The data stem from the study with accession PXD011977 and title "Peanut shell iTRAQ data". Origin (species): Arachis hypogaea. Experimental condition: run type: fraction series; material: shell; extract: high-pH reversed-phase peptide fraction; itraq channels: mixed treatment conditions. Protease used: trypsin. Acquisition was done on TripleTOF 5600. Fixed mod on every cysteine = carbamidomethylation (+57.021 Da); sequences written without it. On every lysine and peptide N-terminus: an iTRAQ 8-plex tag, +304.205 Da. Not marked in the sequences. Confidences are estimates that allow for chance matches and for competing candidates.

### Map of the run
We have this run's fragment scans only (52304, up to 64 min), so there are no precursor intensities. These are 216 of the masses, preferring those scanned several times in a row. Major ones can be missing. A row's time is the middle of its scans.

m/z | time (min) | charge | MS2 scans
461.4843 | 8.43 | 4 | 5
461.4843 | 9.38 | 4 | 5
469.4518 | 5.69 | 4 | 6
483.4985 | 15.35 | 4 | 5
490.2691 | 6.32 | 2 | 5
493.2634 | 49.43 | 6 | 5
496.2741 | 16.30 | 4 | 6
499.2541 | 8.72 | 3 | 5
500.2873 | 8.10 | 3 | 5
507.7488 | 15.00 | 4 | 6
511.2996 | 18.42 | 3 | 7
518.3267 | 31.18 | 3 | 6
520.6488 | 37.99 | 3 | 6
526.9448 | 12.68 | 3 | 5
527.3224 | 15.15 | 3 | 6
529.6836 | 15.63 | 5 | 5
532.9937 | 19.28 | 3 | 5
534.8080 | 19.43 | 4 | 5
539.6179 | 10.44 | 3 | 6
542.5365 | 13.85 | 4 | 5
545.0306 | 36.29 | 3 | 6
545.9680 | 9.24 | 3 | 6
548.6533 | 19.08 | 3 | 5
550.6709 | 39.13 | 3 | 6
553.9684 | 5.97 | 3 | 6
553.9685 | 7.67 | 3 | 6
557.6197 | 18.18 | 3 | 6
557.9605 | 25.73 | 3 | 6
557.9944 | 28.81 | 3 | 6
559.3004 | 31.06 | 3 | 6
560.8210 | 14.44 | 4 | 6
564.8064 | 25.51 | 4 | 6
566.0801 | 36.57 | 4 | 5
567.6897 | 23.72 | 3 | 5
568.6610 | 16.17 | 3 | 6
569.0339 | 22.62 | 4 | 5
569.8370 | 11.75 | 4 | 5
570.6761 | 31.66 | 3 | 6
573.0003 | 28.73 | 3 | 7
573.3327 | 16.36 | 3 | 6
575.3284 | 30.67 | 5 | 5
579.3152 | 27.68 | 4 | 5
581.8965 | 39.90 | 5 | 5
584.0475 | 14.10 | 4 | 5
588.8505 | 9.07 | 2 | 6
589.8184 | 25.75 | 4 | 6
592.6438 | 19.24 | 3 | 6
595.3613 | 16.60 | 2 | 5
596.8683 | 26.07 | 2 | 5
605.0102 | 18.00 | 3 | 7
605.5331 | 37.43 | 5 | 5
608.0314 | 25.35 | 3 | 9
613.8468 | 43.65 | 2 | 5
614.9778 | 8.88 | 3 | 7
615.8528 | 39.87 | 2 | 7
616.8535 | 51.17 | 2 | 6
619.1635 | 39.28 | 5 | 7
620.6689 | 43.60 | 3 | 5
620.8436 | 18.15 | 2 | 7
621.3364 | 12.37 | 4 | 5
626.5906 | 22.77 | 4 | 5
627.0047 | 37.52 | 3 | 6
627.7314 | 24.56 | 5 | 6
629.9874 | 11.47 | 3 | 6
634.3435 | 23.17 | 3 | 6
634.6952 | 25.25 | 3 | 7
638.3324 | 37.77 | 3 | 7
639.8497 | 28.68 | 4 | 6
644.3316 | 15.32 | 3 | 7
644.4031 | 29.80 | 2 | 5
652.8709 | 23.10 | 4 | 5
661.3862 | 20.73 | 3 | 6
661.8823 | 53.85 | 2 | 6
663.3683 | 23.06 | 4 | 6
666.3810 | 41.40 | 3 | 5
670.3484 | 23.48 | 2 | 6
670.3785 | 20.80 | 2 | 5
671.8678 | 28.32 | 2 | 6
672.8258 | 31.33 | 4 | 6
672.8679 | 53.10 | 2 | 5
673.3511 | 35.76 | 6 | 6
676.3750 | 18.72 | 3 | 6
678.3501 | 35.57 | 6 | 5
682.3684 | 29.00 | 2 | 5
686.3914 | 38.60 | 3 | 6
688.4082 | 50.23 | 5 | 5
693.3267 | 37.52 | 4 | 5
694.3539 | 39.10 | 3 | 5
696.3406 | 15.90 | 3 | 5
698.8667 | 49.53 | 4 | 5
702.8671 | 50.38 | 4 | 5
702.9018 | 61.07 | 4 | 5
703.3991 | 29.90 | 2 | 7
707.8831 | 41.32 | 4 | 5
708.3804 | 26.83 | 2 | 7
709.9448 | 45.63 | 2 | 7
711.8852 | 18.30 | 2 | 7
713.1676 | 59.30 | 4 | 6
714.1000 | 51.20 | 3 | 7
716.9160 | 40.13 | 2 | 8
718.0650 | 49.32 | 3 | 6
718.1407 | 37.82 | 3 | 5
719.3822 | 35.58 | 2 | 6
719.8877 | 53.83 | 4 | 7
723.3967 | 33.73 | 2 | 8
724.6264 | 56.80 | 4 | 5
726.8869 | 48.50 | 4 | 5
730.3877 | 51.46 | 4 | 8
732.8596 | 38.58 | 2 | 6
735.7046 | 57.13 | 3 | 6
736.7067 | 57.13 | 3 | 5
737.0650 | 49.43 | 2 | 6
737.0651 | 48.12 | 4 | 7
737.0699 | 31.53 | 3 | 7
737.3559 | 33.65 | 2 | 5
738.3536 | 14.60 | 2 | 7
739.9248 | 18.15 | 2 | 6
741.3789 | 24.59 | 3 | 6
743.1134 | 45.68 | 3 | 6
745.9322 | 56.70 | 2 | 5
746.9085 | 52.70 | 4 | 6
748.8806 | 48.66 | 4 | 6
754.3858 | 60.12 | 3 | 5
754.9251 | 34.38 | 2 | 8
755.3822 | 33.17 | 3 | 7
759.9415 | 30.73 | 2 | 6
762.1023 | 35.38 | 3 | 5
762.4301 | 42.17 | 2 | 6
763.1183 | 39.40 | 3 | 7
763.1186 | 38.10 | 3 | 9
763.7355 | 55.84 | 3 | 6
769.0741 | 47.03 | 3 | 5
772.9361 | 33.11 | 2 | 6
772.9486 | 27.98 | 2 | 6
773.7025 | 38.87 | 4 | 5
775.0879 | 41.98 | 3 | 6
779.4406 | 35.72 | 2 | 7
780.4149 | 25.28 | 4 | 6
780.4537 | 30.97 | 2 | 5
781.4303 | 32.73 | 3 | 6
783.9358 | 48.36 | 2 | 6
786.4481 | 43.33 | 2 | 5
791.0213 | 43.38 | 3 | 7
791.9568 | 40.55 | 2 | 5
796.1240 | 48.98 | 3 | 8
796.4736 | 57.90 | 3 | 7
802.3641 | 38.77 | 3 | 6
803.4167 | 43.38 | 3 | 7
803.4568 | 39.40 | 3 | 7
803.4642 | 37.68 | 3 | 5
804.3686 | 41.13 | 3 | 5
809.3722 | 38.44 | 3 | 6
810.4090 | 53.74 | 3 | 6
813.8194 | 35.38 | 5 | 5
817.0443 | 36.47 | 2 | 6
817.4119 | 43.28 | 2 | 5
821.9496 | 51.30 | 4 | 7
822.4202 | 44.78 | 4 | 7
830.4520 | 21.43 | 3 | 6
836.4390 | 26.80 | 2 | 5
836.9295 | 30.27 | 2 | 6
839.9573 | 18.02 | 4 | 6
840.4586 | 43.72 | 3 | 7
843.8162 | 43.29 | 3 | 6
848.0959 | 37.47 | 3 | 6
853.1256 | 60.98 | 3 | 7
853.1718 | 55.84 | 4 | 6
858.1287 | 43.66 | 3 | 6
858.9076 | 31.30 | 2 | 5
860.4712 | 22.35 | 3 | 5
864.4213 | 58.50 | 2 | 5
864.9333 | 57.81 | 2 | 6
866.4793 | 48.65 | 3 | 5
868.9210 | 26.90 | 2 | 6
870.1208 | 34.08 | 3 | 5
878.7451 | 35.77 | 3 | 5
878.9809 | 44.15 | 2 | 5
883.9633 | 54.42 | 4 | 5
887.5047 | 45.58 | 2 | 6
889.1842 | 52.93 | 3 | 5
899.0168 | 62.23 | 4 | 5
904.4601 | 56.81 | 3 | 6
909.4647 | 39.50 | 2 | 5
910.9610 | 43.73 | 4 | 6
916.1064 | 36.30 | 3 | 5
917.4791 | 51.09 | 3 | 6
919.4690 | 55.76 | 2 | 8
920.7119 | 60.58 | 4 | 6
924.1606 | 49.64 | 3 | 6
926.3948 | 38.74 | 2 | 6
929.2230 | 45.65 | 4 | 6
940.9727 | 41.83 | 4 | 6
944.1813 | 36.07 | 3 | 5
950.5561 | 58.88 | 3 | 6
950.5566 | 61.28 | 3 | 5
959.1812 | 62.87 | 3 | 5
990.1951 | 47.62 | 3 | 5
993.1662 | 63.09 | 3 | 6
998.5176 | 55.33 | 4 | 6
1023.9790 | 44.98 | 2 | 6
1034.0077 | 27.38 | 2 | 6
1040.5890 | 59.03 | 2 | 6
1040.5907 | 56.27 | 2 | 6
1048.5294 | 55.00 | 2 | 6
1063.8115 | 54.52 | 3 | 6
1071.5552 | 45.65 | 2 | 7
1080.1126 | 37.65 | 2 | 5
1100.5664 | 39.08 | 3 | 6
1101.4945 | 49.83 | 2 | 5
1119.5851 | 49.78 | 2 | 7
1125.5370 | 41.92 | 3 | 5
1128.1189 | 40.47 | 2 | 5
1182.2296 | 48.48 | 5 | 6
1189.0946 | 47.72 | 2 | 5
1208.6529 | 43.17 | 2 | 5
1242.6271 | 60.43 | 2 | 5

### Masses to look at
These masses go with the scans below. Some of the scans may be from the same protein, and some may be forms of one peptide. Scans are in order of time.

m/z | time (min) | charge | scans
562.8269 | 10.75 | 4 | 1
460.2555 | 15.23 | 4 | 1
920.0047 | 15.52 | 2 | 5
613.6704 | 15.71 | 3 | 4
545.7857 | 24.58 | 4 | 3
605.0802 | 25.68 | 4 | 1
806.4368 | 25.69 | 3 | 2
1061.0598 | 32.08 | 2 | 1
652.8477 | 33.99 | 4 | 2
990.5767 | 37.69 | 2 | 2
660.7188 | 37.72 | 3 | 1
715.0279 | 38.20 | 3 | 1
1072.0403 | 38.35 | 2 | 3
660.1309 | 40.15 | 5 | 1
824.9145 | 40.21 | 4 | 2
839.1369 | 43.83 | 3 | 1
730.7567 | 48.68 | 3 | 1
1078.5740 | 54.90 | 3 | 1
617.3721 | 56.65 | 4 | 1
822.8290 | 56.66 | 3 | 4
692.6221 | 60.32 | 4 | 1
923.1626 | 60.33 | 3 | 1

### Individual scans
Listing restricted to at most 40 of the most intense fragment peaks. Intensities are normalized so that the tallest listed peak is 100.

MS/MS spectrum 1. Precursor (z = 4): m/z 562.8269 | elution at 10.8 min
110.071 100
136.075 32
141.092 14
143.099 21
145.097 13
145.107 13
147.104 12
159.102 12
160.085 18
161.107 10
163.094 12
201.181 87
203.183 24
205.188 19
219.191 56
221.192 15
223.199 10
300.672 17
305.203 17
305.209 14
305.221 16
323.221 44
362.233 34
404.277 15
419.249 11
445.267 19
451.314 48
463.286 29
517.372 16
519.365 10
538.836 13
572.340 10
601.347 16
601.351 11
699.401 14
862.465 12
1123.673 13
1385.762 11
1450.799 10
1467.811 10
Assignments: y1 451.314 | b5++ 538.836 | b9-H2O 1450.799
Best match: KGGPQFGSTISEK
Estimated probability: 60%
Other candidates: -
Protein: NAD-dependent epimerase/dehydratase domain-containing protein (Ahy_B02g058827, A0A445AFH3), if the peptide is right

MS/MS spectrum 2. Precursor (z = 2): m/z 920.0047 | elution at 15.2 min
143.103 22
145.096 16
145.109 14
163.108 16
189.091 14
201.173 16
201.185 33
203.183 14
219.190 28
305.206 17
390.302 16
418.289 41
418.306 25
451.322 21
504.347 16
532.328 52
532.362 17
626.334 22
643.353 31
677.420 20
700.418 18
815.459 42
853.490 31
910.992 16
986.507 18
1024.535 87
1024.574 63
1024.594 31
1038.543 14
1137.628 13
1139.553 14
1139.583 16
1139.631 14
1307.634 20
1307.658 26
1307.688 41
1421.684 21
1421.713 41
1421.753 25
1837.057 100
Assignments: y10 1024.535 | b2 532.328 | b5 815.459 | b1 418.289 | y14 1421.713 | y6 643.353 | y8 853.490 | y13 1307.658 | b11 1421.753 | y6-NH3 626.334 | b4 700.418 | b7 986.507 | precursor-H2O++ 910.992 | a1 390.302 | a2 504.347 | y11 1139.583
Best match: INPAN[Deamidated]GNPLPQSVGR
Estimated probability: 99%
Other candidates: -
Protein: Legume lectin domain-containing protein (Ahy_B09g098661, A0A444XRU7)

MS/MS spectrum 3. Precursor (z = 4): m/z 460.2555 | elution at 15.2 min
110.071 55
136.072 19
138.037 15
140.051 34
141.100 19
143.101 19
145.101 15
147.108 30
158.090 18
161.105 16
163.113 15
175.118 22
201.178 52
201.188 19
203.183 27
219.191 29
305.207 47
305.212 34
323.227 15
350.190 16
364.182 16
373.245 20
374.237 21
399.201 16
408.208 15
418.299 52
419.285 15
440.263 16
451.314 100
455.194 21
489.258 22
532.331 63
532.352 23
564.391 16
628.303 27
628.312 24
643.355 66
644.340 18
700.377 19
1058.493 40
Against scan 2, this peptide measures about 1.00 Da lighter. Shared peaks include that scan's b1, b2 and y6.
Assignments: y6 643.355 | b2 532.331 | b1 418.299 | tag ion 305.212 | y1 175.118 | y1-NH3 158.090
Best match: INPANGNPLPQSVGR
Estimated probability: 90%
Other candidates: -
Protein: Legume lectin domain-containing protein (Ahy_B09g098661, A0A444XRU7)

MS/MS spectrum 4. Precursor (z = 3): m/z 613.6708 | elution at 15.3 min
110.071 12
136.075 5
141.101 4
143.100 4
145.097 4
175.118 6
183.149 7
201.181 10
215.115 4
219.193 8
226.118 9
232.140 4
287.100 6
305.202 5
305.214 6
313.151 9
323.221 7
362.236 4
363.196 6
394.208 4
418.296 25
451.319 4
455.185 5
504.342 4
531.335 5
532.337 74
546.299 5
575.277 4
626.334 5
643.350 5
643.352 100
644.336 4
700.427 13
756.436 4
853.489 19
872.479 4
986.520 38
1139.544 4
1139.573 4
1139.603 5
Same neutral mass as scan 2, at another charge and at about the same time. Shared peaks include scan 2's b1, b2, b4, b7, y6, y8 and y11.
Assignments: y6 643.352 | b2 532.337 | b7 986.520 | b1 418.296 | y8 853.489 | b4 700.427 | int. PQS 313.151 | int. PQ 226.118 | y1 175.118 | int. N[Deamidated]GN 287.100 | tag ion 305.214 | y5 546.299 | int. PAN[Deamidated]GN 455.185 | y2 232.140 | a2 504.342 | b6 872.479 | y11 1139.573 | y2-NH3 215.115 | y7 756.436
Best match: INPAN[Deamidated]GNPLPQSVGR
Estimated probability: 90%
Other candidates: -
Protein: Legume lectin domain-containing protein (Ahy_B09g098661, A0A444XRU7)

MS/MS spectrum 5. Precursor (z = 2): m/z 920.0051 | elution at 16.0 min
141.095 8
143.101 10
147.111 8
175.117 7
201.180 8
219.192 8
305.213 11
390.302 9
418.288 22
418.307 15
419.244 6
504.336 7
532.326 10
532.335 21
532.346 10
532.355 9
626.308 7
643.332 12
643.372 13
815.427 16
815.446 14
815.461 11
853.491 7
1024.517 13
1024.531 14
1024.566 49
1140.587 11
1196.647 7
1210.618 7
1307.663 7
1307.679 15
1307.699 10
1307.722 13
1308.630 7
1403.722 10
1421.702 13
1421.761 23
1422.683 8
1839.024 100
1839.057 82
Same precursor as scan 2. Recurring here: that scan's b1, b2, b5, b11, y8, y13 and y14.
Assignments: y10 1024.566 | b11 1421.761 | b1 418.288 | b2 532.335 | y14 1421.702 | b5 815.461 | tag ion 305.213 | y14-H2O 1403.722 | a1 390.302 | y1 175.117 | y8 853.491 | b9 1196.647 | y13 1307.663 | y12 1210.618 | a2 504.336
Best match: INPAN[Deamidated]GNPLPQSVGR
Estimated probability: 98%
Other candidates: -
Protein: Legume lectin domain-containing protein (Ahy_B09g098661, A0A444XRU7)

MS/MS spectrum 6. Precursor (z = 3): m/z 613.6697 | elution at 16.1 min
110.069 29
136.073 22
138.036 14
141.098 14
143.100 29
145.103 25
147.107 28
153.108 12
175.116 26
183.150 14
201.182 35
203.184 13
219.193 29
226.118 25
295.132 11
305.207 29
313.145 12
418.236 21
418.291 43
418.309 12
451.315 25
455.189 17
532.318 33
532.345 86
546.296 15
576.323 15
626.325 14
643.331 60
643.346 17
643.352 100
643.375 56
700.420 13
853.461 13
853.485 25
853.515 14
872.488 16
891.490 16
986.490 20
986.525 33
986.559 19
Same precursor as scan 4. Shared peaks include scan 4's b2, b4, b6, b7, y1, y5, y6 and y8.
Assignments: y6 643.352 | b2 532.345 | b1 418.291 | b7 986.525 | y1 175.116 | y8 853.485 | y4 418.236 | int. PAN[Deamidated]GN 455.189 | b6 872.488 | y5 546.296 | y6-NH3 626.325 | b4 700.420
Best match: INPAN[Deamidated]GNPLPQSVGR
Estimated probability: 85%
Other candidates: INPANGN[Deamidated]PLPQSVGR (prob. 5%)
Localization is not certain.
Protein: Legume lectin domain-containing protein (Ahy_B09g098661, A0A444XRU7)

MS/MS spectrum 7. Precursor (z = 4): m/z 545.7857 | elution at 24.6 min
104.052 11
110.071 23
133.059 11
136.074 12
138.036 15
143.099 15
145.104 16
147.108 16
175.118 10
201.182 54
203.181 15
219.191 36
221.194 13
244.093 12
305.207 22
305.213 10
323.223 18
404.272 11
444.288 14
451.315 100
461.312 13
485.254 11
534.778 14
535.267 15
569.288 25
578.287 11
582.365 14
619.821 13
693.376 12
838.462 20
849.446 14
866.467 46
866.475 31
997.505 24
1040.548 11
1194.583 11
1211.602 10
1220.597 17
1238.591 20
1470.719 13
Assignments: y1 451.315 | b4 866.467 | b7-H2O++ 569.288 | b5 997.505 | b8-H2O 1238.591 | b6++ 534.778 | y2 582.365 | b4-NH3 849.446 | b8-H2O++ 619.821 | b1 461.312 | b10 1470.719 | int. DQ 244.093 | b7++ 578.287 | immonium M 104.052 | tag ion 305.213
Best match: RFEEMASTVDQMK
Estimated probability: 99%
Other candidates: -
Protein: Eukaryotic translation initiation factor 3 subunit C (Ahy_A06g030744, A0A445CX85)

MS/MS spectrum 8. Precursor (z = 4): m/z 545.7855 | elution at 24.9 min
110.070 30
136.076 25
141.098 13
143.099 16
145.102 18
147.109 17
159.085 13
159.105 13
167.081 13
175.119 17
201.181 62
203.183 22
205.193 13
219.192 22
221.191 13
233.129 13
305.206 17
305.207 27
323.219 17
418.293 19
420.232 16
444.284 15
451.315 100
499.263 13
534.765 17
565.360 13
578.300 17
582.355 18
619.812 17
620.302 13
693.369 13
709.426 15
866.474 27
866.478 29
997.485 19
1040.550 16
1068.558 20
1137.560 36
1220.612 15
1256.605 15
Same precursor as scan 7 and at about the same time. Recurring here: scan 7's b4, b7++, y1 and y2.
Assignments: y1 451.315 | b7-H2O 1137.560 | b4 866.474 | b6 1068.558 | y2 582.355 | b7++ 578.300 | b8-H2O++ 619.812 | a3 709.426 | b8 1256.605 | b5++ 499.263 | b8-NH3++ 620.302
Best match: RFEEMASTVDQMK
Estimated probability: 99%
Other candidates: -
Protein: Eukaryotic translation initiation factor 3 subunit C (Ahy_A06g030744, A0A445CX85)

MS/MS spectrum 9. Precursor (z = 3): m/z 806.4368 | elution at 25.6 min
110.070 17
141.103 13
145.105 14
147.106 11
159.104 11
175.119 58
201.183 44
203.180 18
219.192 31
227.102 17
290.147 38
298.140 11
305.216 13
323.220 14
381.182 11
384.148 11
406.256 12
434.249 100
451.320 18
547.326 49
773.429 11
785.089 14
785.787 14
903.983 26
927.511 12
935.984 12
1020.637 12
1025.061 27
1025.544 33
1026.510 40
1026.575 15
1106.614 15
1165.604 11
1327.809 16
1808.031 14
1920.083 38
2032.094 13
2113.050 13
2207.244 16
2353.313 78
Assignments: b1 434.249 | y1 175.119 | y2 290.147 | y17-CH4SO++ 903.983 | b9 1327.809 | a1 406.256 | y17++ 935.984 | b6-H2O 927.511 | b4 773.429 | int. PEA 298.140
Best match: ELPEATILRPAVM[Oxidation]VGTEDR
Estimated probability: 90%
Other candidates: -
Protein: NAD-dependent epimerase/dehydratase domain-containing protein (Ahy_B02g058827, A0A445AFH3)

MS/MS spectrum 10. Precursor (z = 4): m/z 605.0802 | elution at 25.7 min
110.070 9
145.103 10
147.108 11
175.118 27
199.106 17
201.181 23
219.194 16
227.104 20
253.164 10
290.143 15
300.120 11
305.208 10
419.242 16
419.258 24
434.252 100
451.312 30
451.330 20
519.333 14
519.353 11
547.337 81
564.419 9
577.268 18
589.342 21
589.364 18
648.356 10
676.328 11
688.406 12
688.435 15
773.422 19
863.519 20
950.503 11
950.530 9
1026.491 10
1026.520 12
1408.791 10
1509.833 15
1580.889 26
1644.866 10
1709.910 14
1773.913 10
Same neutral mass as scan 9, at another charge and at about the same time. Shared peaks include that scan's b1, b4, y1 and y2.
Assignments: b1 434.252 | b2 547.337 | y1 175.118 | b4 773.422 | y5 577.268 | y2 290.143 | y14-CH4SO 1509.833 | y16-CH4SO 1709.910 | y10-CH4SO 1026.520 | a2 519.353 | y6 676.328 | y13-CH4SO 1408.791 | y15 1644.866 | y16 1773.913
Best match: ELPEATILRPAVM[Oxidation]VGTEDR
Estimated probability: 90%
Other candidates: -
Protein: NAD-dependent epimerase/dehydratase domain-containing protein (Ahy_B02g058827, A0A445AFH3)

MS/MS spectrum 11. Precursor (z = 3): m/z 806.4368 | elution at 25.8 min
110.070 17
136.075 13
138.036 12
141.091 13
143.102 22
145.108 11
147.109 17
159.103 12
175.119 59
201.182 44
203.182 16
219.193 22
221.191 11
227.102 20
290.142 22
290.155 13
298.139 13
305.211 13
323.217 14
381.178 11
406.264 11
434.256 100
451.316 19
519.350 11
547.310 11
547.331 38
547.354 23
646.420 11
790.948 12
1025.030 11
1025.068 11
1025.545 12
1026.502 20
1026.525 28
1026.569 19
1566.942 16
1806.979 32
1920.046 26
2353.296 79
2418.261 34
The same precursor as scan 9 and at about the same time. Recurring here: scan 9's b1, y1 and y2.
Assignments: b1 434.256 | y1 175.119 | b2 547.331 | y17-CH4SO 1806.979 | y10-CH4SO 1026.525 | y18-CH4SO 1920.046 | y2 290.142 | tag ion 305.211 | int. PEA 298.139 | a2 519.350 | a1 406.264
Best match: ELPEATILRPAVM[Oxidation]VGTEDR
Estimated probability: 60%
Other candidates: -
Protein: NAD-dependent epimerase/dehydratase domain-containing protein (Ahy_B02g058827, A0A445AFH3), if the peptide is right

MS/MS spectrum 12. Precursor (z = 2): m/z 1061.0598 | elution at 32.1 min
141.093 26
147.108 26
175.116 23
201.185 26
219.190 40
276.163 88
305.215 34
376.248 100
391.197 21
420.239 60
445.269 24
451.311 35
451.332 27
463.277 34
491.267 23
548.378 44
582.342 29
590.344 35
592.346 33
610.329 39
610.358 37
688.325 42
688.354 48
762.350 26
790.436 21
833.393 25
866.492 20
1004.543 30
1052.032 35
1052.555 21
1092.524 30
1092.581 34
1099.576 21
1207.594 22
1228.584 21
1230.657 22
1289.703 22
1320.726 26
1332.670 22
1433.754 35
Assignments: b1 376.248 | y2 276.163 | y6 688.325 | b3 610.358 | b2 463.277 | b3-H2O 592.346 | b7-H2O 1004.543 | b10 1320.726 | b2-H2O 445.269 | y1 175.116 | y10 1099.576 | precursor-NH3++ 1052.555 | y3 391.197
Best match: ASFPSVEANLLPAEDTR
Estimated probability: 99%
Other candidates: -
Protein: Uncharacterized protein (Ahy_B03g066745, A0A445A4V0)

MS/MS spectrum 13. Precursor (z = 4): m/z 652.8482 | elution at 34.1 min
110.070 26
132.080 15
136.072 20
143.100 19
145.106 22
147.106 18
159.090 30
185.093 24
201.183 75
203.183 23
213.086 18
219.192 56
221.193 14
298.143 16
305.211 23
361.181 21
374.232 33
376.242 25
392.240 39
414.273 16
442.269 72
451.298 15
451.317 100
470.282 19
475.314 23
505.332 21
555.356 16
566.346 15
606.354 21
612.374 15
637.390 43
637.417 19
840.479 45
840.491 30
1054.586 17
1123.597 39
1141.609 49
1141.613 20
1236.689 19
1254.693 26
Assignments: y1 451.317 | b1 442.269 | y2 637.390 | b8-H2O 1123.597 | immonium W 159.090 | b5 840.491 | b9 1254.693 | immonium H 110.070 | tag ion 305.211 | b8 1141.613 | b9-H2O 1236.689 | b6++ 470.282 | b7 1054.586 | b2 555.356 | a1 414.273 | b3 612.374
Best match: HIGIDVN[Deamidated]SIVSEATTEWK
Estimated probability: 90%
Other candidates: -
Protein: Legume lectin domain-containing protein (Ahy_B09g098661, A0A444XRU7)

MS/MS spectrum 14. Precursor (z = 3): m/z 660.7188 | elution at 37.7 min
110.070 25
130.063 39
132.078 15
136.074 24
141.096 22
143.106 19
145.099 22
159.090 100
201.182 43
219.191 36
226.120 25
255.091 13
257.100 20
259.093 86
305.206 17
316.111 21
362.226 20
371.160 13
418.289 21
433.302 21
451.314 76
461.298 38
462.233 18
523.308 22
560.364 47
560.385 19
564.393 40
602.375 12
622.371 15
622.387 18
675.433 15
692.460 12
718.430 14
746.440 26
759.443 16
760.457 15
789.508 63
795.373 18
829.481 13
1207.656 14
Assignments: immonium W 159.090 | y1 451.314 | y4 789.508 | b3 560.364 | y2 564.393 | b2 461.298 | b4 746.440 | a2 433.302 | b1 362.226 | y3-NH3 675.433 | b5-H2O 829.481 | y3 692.460
Best match: GVVWTSWAPQLK
Estimated probability: 99%
Other candidates: -
Protein: Glycosyltransferase (Ahy_B03g062857, A0A444ZVQ8)

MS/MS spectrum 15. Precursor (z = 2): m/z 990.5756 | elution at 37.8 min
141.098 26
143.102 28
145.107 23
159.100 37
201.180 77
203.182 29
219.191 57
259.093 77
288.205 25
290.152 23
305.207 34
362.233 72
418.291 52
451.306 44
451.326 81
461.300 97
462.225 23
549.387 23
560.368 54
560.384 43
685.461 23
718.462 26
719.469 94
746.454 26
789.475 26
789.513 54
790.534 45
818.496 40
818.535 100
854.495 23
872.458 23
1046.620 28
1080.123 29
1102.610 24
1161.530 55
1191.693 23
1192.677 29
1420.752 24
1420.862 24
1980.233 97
The same neutral mass as scan 14, at another charge and at about the same time. Shared peaks include that scan's b1, b2, b3, b4 and y4.
Assignments: b2 461.300 | y1 451.326 | b1 362.233 | y4 789.513 | b3 560.368 | y6 1046.620 | b4 746.454 | b7-H2O 1102.610
Best match: GVVWTSWAPQLK
Estimated probability: 99%
Other candidates: -
Protein: Glycosyltransferase (Ahy_B03g062857, A0A444ZVQ8)

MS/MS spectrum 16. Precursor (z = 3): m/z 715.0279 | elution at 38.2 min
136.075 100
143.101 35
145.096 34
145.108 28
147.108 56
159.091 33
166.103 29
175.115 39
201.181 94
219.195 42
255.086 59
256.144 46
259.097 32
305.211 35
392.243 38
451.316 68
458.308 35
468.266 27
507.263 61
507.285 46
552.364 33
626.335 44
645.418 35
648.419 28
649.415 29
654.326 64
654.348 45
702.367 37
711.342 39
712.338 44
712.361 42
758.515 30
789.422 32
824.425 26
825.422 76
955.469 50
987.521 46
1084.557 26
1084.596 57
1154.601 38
Assignments: immonium Y 136.075 | b2 507.263 | y9 1084.596 | y8 987.521 | b3 654.348 | a3 626.335 | y1 175.115 | b1 392.243 | y6 702.367 | y4 458.308 | tag ion 305.211 | immonium W 159.091
Best match: SDFYNQPWVEDAVIR
Estimated probability: 99%
Other candidates: -
Protein: DM2 domain-containing protein (Ahy_A10g047191, A0A444X9N7)

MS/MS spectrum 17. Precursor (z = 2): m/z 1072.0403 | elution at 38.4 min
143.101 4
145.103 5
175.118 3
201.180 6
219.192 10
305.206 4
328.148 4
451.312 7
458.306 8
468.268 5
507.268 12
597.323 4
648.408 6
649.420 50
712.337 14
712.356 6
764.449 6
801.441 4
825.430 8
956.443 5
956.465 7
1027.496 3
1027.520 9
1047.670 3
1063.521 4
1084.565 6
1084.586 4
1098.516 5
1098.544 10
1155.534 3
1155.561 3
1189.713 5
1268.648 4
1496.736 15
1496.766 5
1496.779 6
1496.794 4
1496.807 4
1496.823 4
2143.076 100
The same neutral mass as scan 16, in a different charge state and at about the same time. The peaks in common include scan 16's b2, y1 and y4.
Assignments: precursor 2143.076 | b2 507.268 | y4 458.306 | y9 1084.565 | precursor-NH3++ 1063.521 | y7 801.441 | y1 175.118
Best match: SDFYNQPWVEDAVIR
Estimated probability: 90%
Other candidates: -
Protein: DM2 domain-containing protein (Ahy_A10g047191, A0A444X9N7)

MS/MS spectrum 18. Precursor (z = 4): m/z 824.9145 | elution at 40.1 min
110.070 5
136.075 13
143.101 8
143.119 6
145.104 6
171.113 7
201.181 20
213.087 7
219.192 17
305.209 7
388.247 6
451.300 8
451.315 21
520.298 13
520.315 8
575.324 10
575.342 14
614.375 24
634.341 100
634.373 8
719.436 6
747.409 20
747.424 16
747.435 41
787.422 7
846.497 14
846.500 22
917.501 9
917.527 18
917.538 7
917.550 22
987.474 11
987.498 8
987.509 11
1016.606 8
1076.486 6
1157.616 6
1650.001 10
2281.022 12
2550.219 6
Assignments: b3 634.341 | b4 747.435 | y2 614.375 | b5 846.500 | y1 451.315 | immonium Y 136.075 | b2 520.298 | y16 2281.022 | b7 1016.606 | b6 917.538 | int. VA 171.113 | tag ion 305.209 | int. DP 213.087 | y19 2550.219 | a4 719.436 | y15++ 1076.486 | int. VA-CO 143.119 | immonium H 110.070
Best match: TNNIVAVEFDTFTNHGYQDPDYK
Estimated probability: 90%
Other candidates: -
Protein: Legume lectin domain-containing protein (Ahy_B09g098661, A0A444XRU7)

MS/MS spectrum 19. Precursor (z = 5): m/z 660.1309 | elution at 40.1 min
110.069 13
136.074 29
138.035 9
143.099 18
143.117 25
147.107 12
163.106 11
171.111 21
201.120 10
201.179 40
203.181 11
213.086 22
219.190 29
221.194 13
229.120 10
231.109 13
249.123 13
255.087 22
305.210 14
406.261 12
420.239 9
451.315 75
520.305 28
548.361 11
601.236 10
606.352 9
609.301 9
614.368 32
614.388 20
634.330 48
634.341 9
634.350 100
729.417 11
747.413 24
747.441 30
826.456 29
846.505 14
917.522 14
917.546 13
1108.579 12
Same neutral mass as scan 18, at another charge and at about the same time. Shared peaks include scan 18's b2, b3, b4, b5, b6, y1 and y2.
Assignments: b3 634.350 | y1 451.315 | b4 747.441 | y4 826.456 | immonium Y 136.074 | b2 520.305 | y2 614.388 | b5 846.505 | immonium H 110.069 | b6 917.546 | int. TF 249.123 | b1 406.261 | y3 729.417 | int. VE 229.120 | a3 606.352
Best match: TNNIVAVEFDTFTNHGYQDPDYK
Estimated probability: 90%
Other candidates: -
Protein: Legume lectin domain-containing protein (Ahy_B09g098661, A0A444XRU7)

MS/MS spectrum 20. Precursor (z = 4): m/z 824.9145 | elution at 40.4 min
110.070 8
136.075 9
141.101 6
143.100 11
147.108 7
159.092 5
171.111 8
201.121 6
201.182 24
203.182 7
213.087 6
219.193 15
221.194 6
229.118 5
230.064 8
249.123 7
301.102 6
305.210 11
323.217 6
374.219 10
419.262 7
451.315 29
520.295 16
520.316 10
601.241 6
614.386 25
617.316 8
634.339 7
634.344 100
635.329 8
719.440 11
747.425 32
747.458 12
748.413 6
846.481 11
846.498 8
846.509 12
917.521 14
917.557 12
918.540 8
The same precursor as scan 18 and at about the same time. The peaks in common include that scan's b2, b3, b4, b5, b6, y1 and y2.
Assignments: b3 634.344 | b4 747.425 | y1 451.315 | y2 614.386 | b2 520.295 | b6 917.521 | tag ion 305.210 | immonium Y 136.075 | int. VA 171.111 | immonium H 110.070 | b5 846.498 | b3-NH3 617.316 | int. TF 249.123 | int. VE-CO 201.121 | int. DP 213.087 | int. VE 229.118
Best match: TNNIVAVEFDTFTNHGYQDPDYK
Estimated probability: 90%
Other candidates: -
Protein: Legume lectin domain-containing protein (Ahy_B09g098661, A0A444XRU7)

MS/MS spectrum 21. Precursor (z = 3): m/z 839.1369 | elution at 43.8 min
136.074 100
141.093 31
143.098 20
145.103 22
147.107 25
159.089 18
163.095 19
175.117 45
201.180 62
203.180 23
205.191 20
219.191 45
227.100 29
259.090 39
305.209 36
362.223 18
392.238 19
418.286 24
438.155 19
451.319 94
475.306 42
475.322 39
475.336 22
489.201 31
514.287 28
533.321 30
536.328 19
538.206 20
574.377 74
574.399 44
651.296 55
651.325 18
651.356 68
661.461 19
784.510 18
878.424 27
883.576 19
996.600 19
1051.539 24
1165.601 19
Assignments: b3 574.377 | y5 651.356 | y1 175.117 | b2 475.306 | tag ion 305.209 | y4 514.287 | b6 883.576 | b1 362.223 | b5 784.510
Best match: GLVPIVEPEILLDGDHPIER
Estimated probability: 90%
Other candidates: -
Protein: Fructose-bisphosphate aldolase (Ahy_B09g099913, A0A444XV97)

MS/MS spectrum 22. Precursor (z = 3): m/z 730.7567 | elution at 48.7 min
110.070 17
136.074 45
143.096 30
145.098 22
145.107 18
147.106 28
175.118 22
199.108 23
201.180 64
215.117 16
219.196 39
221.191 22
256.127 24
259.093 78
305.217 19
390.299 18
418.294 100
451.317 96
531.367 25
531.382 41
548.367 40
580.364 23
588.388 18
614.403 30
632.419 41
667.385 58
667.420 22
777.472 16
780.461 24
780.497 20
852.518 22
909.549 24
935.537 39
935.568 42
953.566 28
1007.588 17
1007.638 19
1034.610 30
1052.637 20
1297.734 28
Assignments: b1 418.294 | y1 451.317 | y3 667.385 | immonium Y 136.074 | b2 531.382 | b3 632.419 | b6-H2O 935.537 | b7-H2O 1034.610 | b6 953.566 | b10 1297.734 | y2 580.364 | b5 852.518 | b7 1052.637 | a1 390.299 | y7 1007.588 | b4-H2O 777.472
Best match: LITYGTVMGGLLSEK
Estimated probability: 99%
Other candidates: -
Protein: NADP-dependent oxidoreductase domain-containing protein (Ahy_A02g006687, A0A445EAM9)

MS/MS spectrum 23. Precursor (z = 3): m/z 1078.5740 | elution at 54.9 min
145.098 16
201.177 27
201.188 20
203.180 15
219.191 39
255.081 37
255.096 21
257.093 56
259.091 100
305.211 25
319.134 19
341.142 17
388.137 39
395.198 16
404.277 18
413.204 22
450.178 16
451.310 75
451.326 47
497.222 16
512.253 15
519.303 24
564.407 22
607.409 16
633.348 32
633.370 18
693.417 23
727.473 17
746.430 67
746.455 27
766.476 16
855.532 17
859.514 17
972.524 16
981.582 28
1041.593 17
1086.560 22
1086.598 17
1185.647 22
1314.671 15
Assignments: b4 746.430 | y1 451.326 | b3 633.348 | tag ion 305.211 | b2 519.303 | b8 1185.647 | b7 1086.560 | y2 564.407 | b1 404.277 | y4 855.532 | int. PEN 341.142 | y3 727.473 | b6 972.524 | b9 1314.671
Best match: VDNLPENVEATTDVTYDVVQYLK
Estimated probability: 99%
Other candidates: -
Protein: Glycosyltransferase (Ahy_B03g062857, A0A444ZVQ8)

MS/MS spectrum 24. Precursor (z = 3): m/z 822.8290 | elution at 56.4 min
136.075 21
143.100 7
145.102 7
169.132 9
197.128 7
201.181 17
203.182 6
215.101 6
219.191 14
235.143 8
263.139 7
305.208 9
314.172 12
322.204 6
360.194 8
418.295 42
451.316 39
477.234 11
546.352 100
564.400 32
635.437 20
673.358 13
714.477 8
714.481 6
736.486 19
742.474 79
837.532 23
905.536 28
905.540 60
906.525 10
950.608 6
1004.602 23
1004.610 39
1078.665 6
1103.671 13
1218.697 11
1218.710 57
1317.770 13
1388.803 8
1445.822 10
Assignments: b2 546.352 | b4 742.474 | b5 905.540 | b1 418.295 | b6 1004.610 | y1 451.316 | y2 564.400 | y5 837.532 | immonium Y 136.075 | y3 635.437 | y4 736.486 | b9 1317.770 | b7 1103.671 | int. VVD 314.172 | b8 1218.697 | int. YVVD 477.234 | b11 1445.822 | int. PV-CO 169.132 | b10 1388.803 | int. VY-CO 235.143 | a4 714.477 | int. PV 197.128 | int. VY 263.139 | y6 950.608 | y8 1078.665 | int. VD 215.101
Best match: IQPVYVVDVAGALTTALK
Estimated probability: 99%
Other candidates: -
Protein: NAD-dependent epimerase/dehydratase domain-containing protein (Ahy_B02g058827, A0A445AFH3)

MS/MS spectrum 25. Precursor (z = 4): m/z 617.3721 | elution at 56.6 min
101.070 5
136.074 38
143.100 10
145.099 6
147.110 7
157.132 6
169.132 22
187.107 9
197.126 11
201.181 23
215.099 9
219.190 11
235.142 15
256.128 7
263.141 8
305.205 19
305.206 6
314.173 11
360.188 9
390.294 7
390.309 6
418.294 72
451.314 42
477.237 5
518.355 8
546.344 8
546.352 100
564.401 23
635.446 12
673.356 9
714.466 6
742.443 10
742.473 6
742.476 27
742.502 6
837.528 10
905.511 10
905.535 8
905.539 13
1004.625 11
The same neutral mass as scan 24, in a different charge state and at about the same time. Recurring here: scan 24's b2, b4, b5, b6, y1, y2, y3 and y5.
Assignments: b2 546.352 | b1 418.294 | y1 451.314 | immonium Y 136.074 | b4 742.476 | y2 564.401 | int. PV-CO 169.132 | int. VY-CO 235.142 | b5 905.539 | y3 635.446 | int. PV 197.126 | b6 1004.625 | y5 837.528 | int. PVY 360.188 | int. PVYVVD 673.356 | int. VY 263.141 | a2 518.355 | a1 390.309 | int. YVVD 477.237 | immonium Q 101.070
Best match: IQPVYVVDVAGALTTALK
Estimated probability: 99%
Other candidates: -
Protein: NAD-dependent epimerase/dehydratase domain-containing protein (Ahy_B02g058827, A0A445AFH3)

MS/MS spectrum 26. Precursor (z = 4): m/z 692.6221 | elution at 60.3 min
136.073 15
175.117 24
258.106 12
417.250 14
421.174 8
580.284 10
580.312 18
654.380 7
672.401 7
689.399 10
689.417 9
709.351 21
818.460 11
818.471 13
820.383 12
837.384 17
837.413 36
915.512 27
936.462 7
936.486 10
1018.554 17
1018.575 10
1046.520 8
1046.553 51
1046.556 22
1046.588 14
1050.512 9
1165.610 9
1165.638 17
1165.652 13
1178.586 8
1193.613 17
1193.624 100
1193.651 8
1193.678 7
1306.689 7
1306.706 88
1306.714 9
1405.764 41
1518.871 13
Assignments: b7 1193.624 | b9 1405.764 | y6 837.413 | b5 915.512 | y1 175.117 | b6 1046.556 | y5 709.351 | y4 580.312 | a7 1165.638 | y3 417.250 | b10 1518.871 | b4 818.471 | y6-NH3 820.383 | y7 936.486 | b8 1306.714 | b3 689.417 | y8 1050.512 | y9 1178.586 | int. QEY 421.174 | b3-NH3 672.401
Best match: LRDEPMFLVLAQNVQEYLER
Estimated probability: 99%
Other candidates: -
Protein: Eukaryotic translation initiation factor 3 subunit C (Ahy_A06g030744, A0A445CX85)

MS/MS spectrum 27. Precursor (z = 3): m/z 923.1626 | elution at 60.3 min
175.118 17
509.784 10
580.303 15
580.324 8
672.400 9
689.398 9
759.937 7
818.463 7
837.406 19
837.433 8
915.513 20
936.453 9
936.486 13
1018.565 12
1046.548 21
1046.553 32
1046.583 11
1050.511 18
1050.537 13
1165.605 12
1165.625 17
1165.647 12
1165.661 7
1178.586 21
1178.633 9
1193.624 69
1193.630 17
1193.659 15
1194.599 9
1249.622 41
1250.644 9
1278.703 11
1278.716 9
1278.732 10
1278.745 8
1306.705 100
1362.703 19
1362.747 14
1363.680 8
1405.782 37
The same neutral mass as scan 26, at another charge and at about the same time. Shared peaks include scan 26's b8, b9, y1, y4, y6, y7, y8 and y9.
Assignments: b8 1306.705 | y10 1249.622 | b9 1405.782 | b6 1046.553 | y9 1178.586 | b5 915.513 | y6 837.406 | y11 1362.703 | y8 1050.511 | a7 1165.625 | b7 1193.630 | y1 175.118 | y4 580.303 | y7 936.486 | a6 1018.565 | a8 1278.716 | b3-NH3 672.400 | b4 818.463 | b10++ 759.937
Best match: LRDEPMFLVLAQNVQEYLER
Estimated probability: 99%
Other candidates: -
Protein: Eukaryotic translation initiation factor 3 subunit C (Ahy_A06g030744, A0A445CX85)

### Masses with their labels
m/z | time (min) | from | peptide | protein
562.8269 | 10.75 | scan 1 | KGGPQFGSTISEK (uncertain) | NAD-dependent epimerase/dehydratase domain-containing protein (A0A445AFH3), if the peptide is right
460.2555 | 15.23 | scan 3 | INPANGNPLPQSVGR | Legume lectin domain-containing protein (A0A444XRU7)
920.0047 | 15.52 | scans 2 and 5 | INPAN[Deamidated]GNPLPQSVGR | Legume lectin domain-containing protein (A0A444XRU7)
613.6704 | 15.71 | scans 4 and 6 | INPAN[Deamidated]GNPLPQSVGR | Legume lectin domain-containing protein (A0A444XRU7)
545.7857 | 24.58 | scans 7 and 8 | RFEEMASTVDQMK | Eukaryotic translation initiation factor 3 subunit C (A0A445CX85)
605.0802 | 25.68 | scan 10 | ELPEATILRPAVM[Oxidation]VGTEDR | NAD-dependent epimerase/dehydratase domain-containing protein (A0A445AFH3)
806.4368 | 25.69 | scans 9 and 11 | ELPEATILRPAVM[Oxidation]VGTEDR | NAD-dependent epimerase/dehydratase domain-containing protein (A0A445AFH3)
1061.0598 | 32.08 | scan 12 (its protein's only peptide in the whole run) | ASFPSVEANLLPAEDTR | Uncharacterized protein (A0A445A4V0) (rests on one peptide)
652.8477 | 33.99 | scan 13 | HIGIDVN[Deamidated]SIVSEATTEWK | Legume lectin domain-containing protein (A0A444XRU7)
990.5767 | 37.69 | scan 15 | GVVWTSWAPQLK | Glycosyltransferase (A0A444ZVQ8)
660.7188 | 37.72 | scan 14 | GVVWTSWAPQLK | Glycosyltransferase (A0A444ZVQ8)
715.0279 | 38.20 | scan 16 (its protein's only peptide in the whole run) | SDFYNQPWVEDAVIR | DM2 domain-containing protein (A0A444X9N7) (rests on one peptide)
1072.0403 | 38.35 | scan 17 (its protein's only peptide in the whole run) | SDFYNQPWVEDAVIR | DM2 domain-containing protein (A0A444X9N7) (rests on one peptide)
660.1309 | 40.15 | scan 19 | TNNIVAVEFDTFTNHGYQDPDYK | Legume lectin domain-containing protein (A0A444XRU7)
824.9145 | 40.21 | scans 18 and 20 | TNNIVAVEFDTFTNHGYQDPDYK | Legume lectin domain-containing protein (A0A444XRU7)
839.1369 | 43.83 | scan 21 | GLVPIVEPEILLDGDHPIER | Fructose-bisphosphate aldolase (A0A444XV97)
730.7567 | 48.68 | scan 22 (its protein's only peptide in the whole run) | LITYGTVMGGLLSEK | NADP-dependent oxidoreductase domain-containing protein (A0A445EAM9) (rests on one peptide)
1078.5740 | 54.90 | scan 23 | VDNLPENVEATTDVTYDVVQYLK | Glycosyltransferase (A0A444ZVQ8)
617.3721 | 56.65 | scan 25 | IQPVYVVDVAGALTTALK | NAD-dependent epimerase/dehydratase domain-containing protein (A0A445AFH3)
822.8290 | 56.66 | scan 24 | IQPVYVVDVAGALTTALK | NAD-dependent epimerase/dehydratase domain-containing protein (A0A445AFH3)
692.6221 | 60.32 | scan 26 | LRDEPMFLVLAQNVQEYLER | Eukaryotic translation initiation factor 3 subunit C (A0A445CX85)
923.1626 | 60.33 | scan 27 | LRDEPMFLVLAQNVQEYLER | Eukaryotic translation initiation factor 3 subunit C (A0A445CX85)

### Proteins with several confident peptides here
- Scans 2, 3, 4, 5, 6, 13, 18, 19 and 20: 3 peptides of Legume lectin domain-containing protein (Ahy_B09g098661, A0A444XRU7). These scans cover residues 66-80 and 152-192 of its 320 residues.
- Scans 7, 8, 26 and 27: 2 peptides of Eukaryotic translation initiation factor 3 subunit C (Ahy_A06g030744, A0A445CX85). These scans cover residues 64-76 and 395-414 of its 931 residues.
- Scans 9, 10, 24 and 25: 2 peptides of NAD-dependent epimerase/dehydratase domain-containing protein (Ahy_B02g058827, A0A445AFH3). These scans cover residues 205-223 and 248-265 of its 397 residues. Scans 1 and 11 may belong here too.
- Scans 14, 15 and 23: 2 peptides of Glycosyltransferase (Ahy_B03g062857, A0A444ZVQ8). These scans cover residues 74-96 and 340-351 of its 466 residues.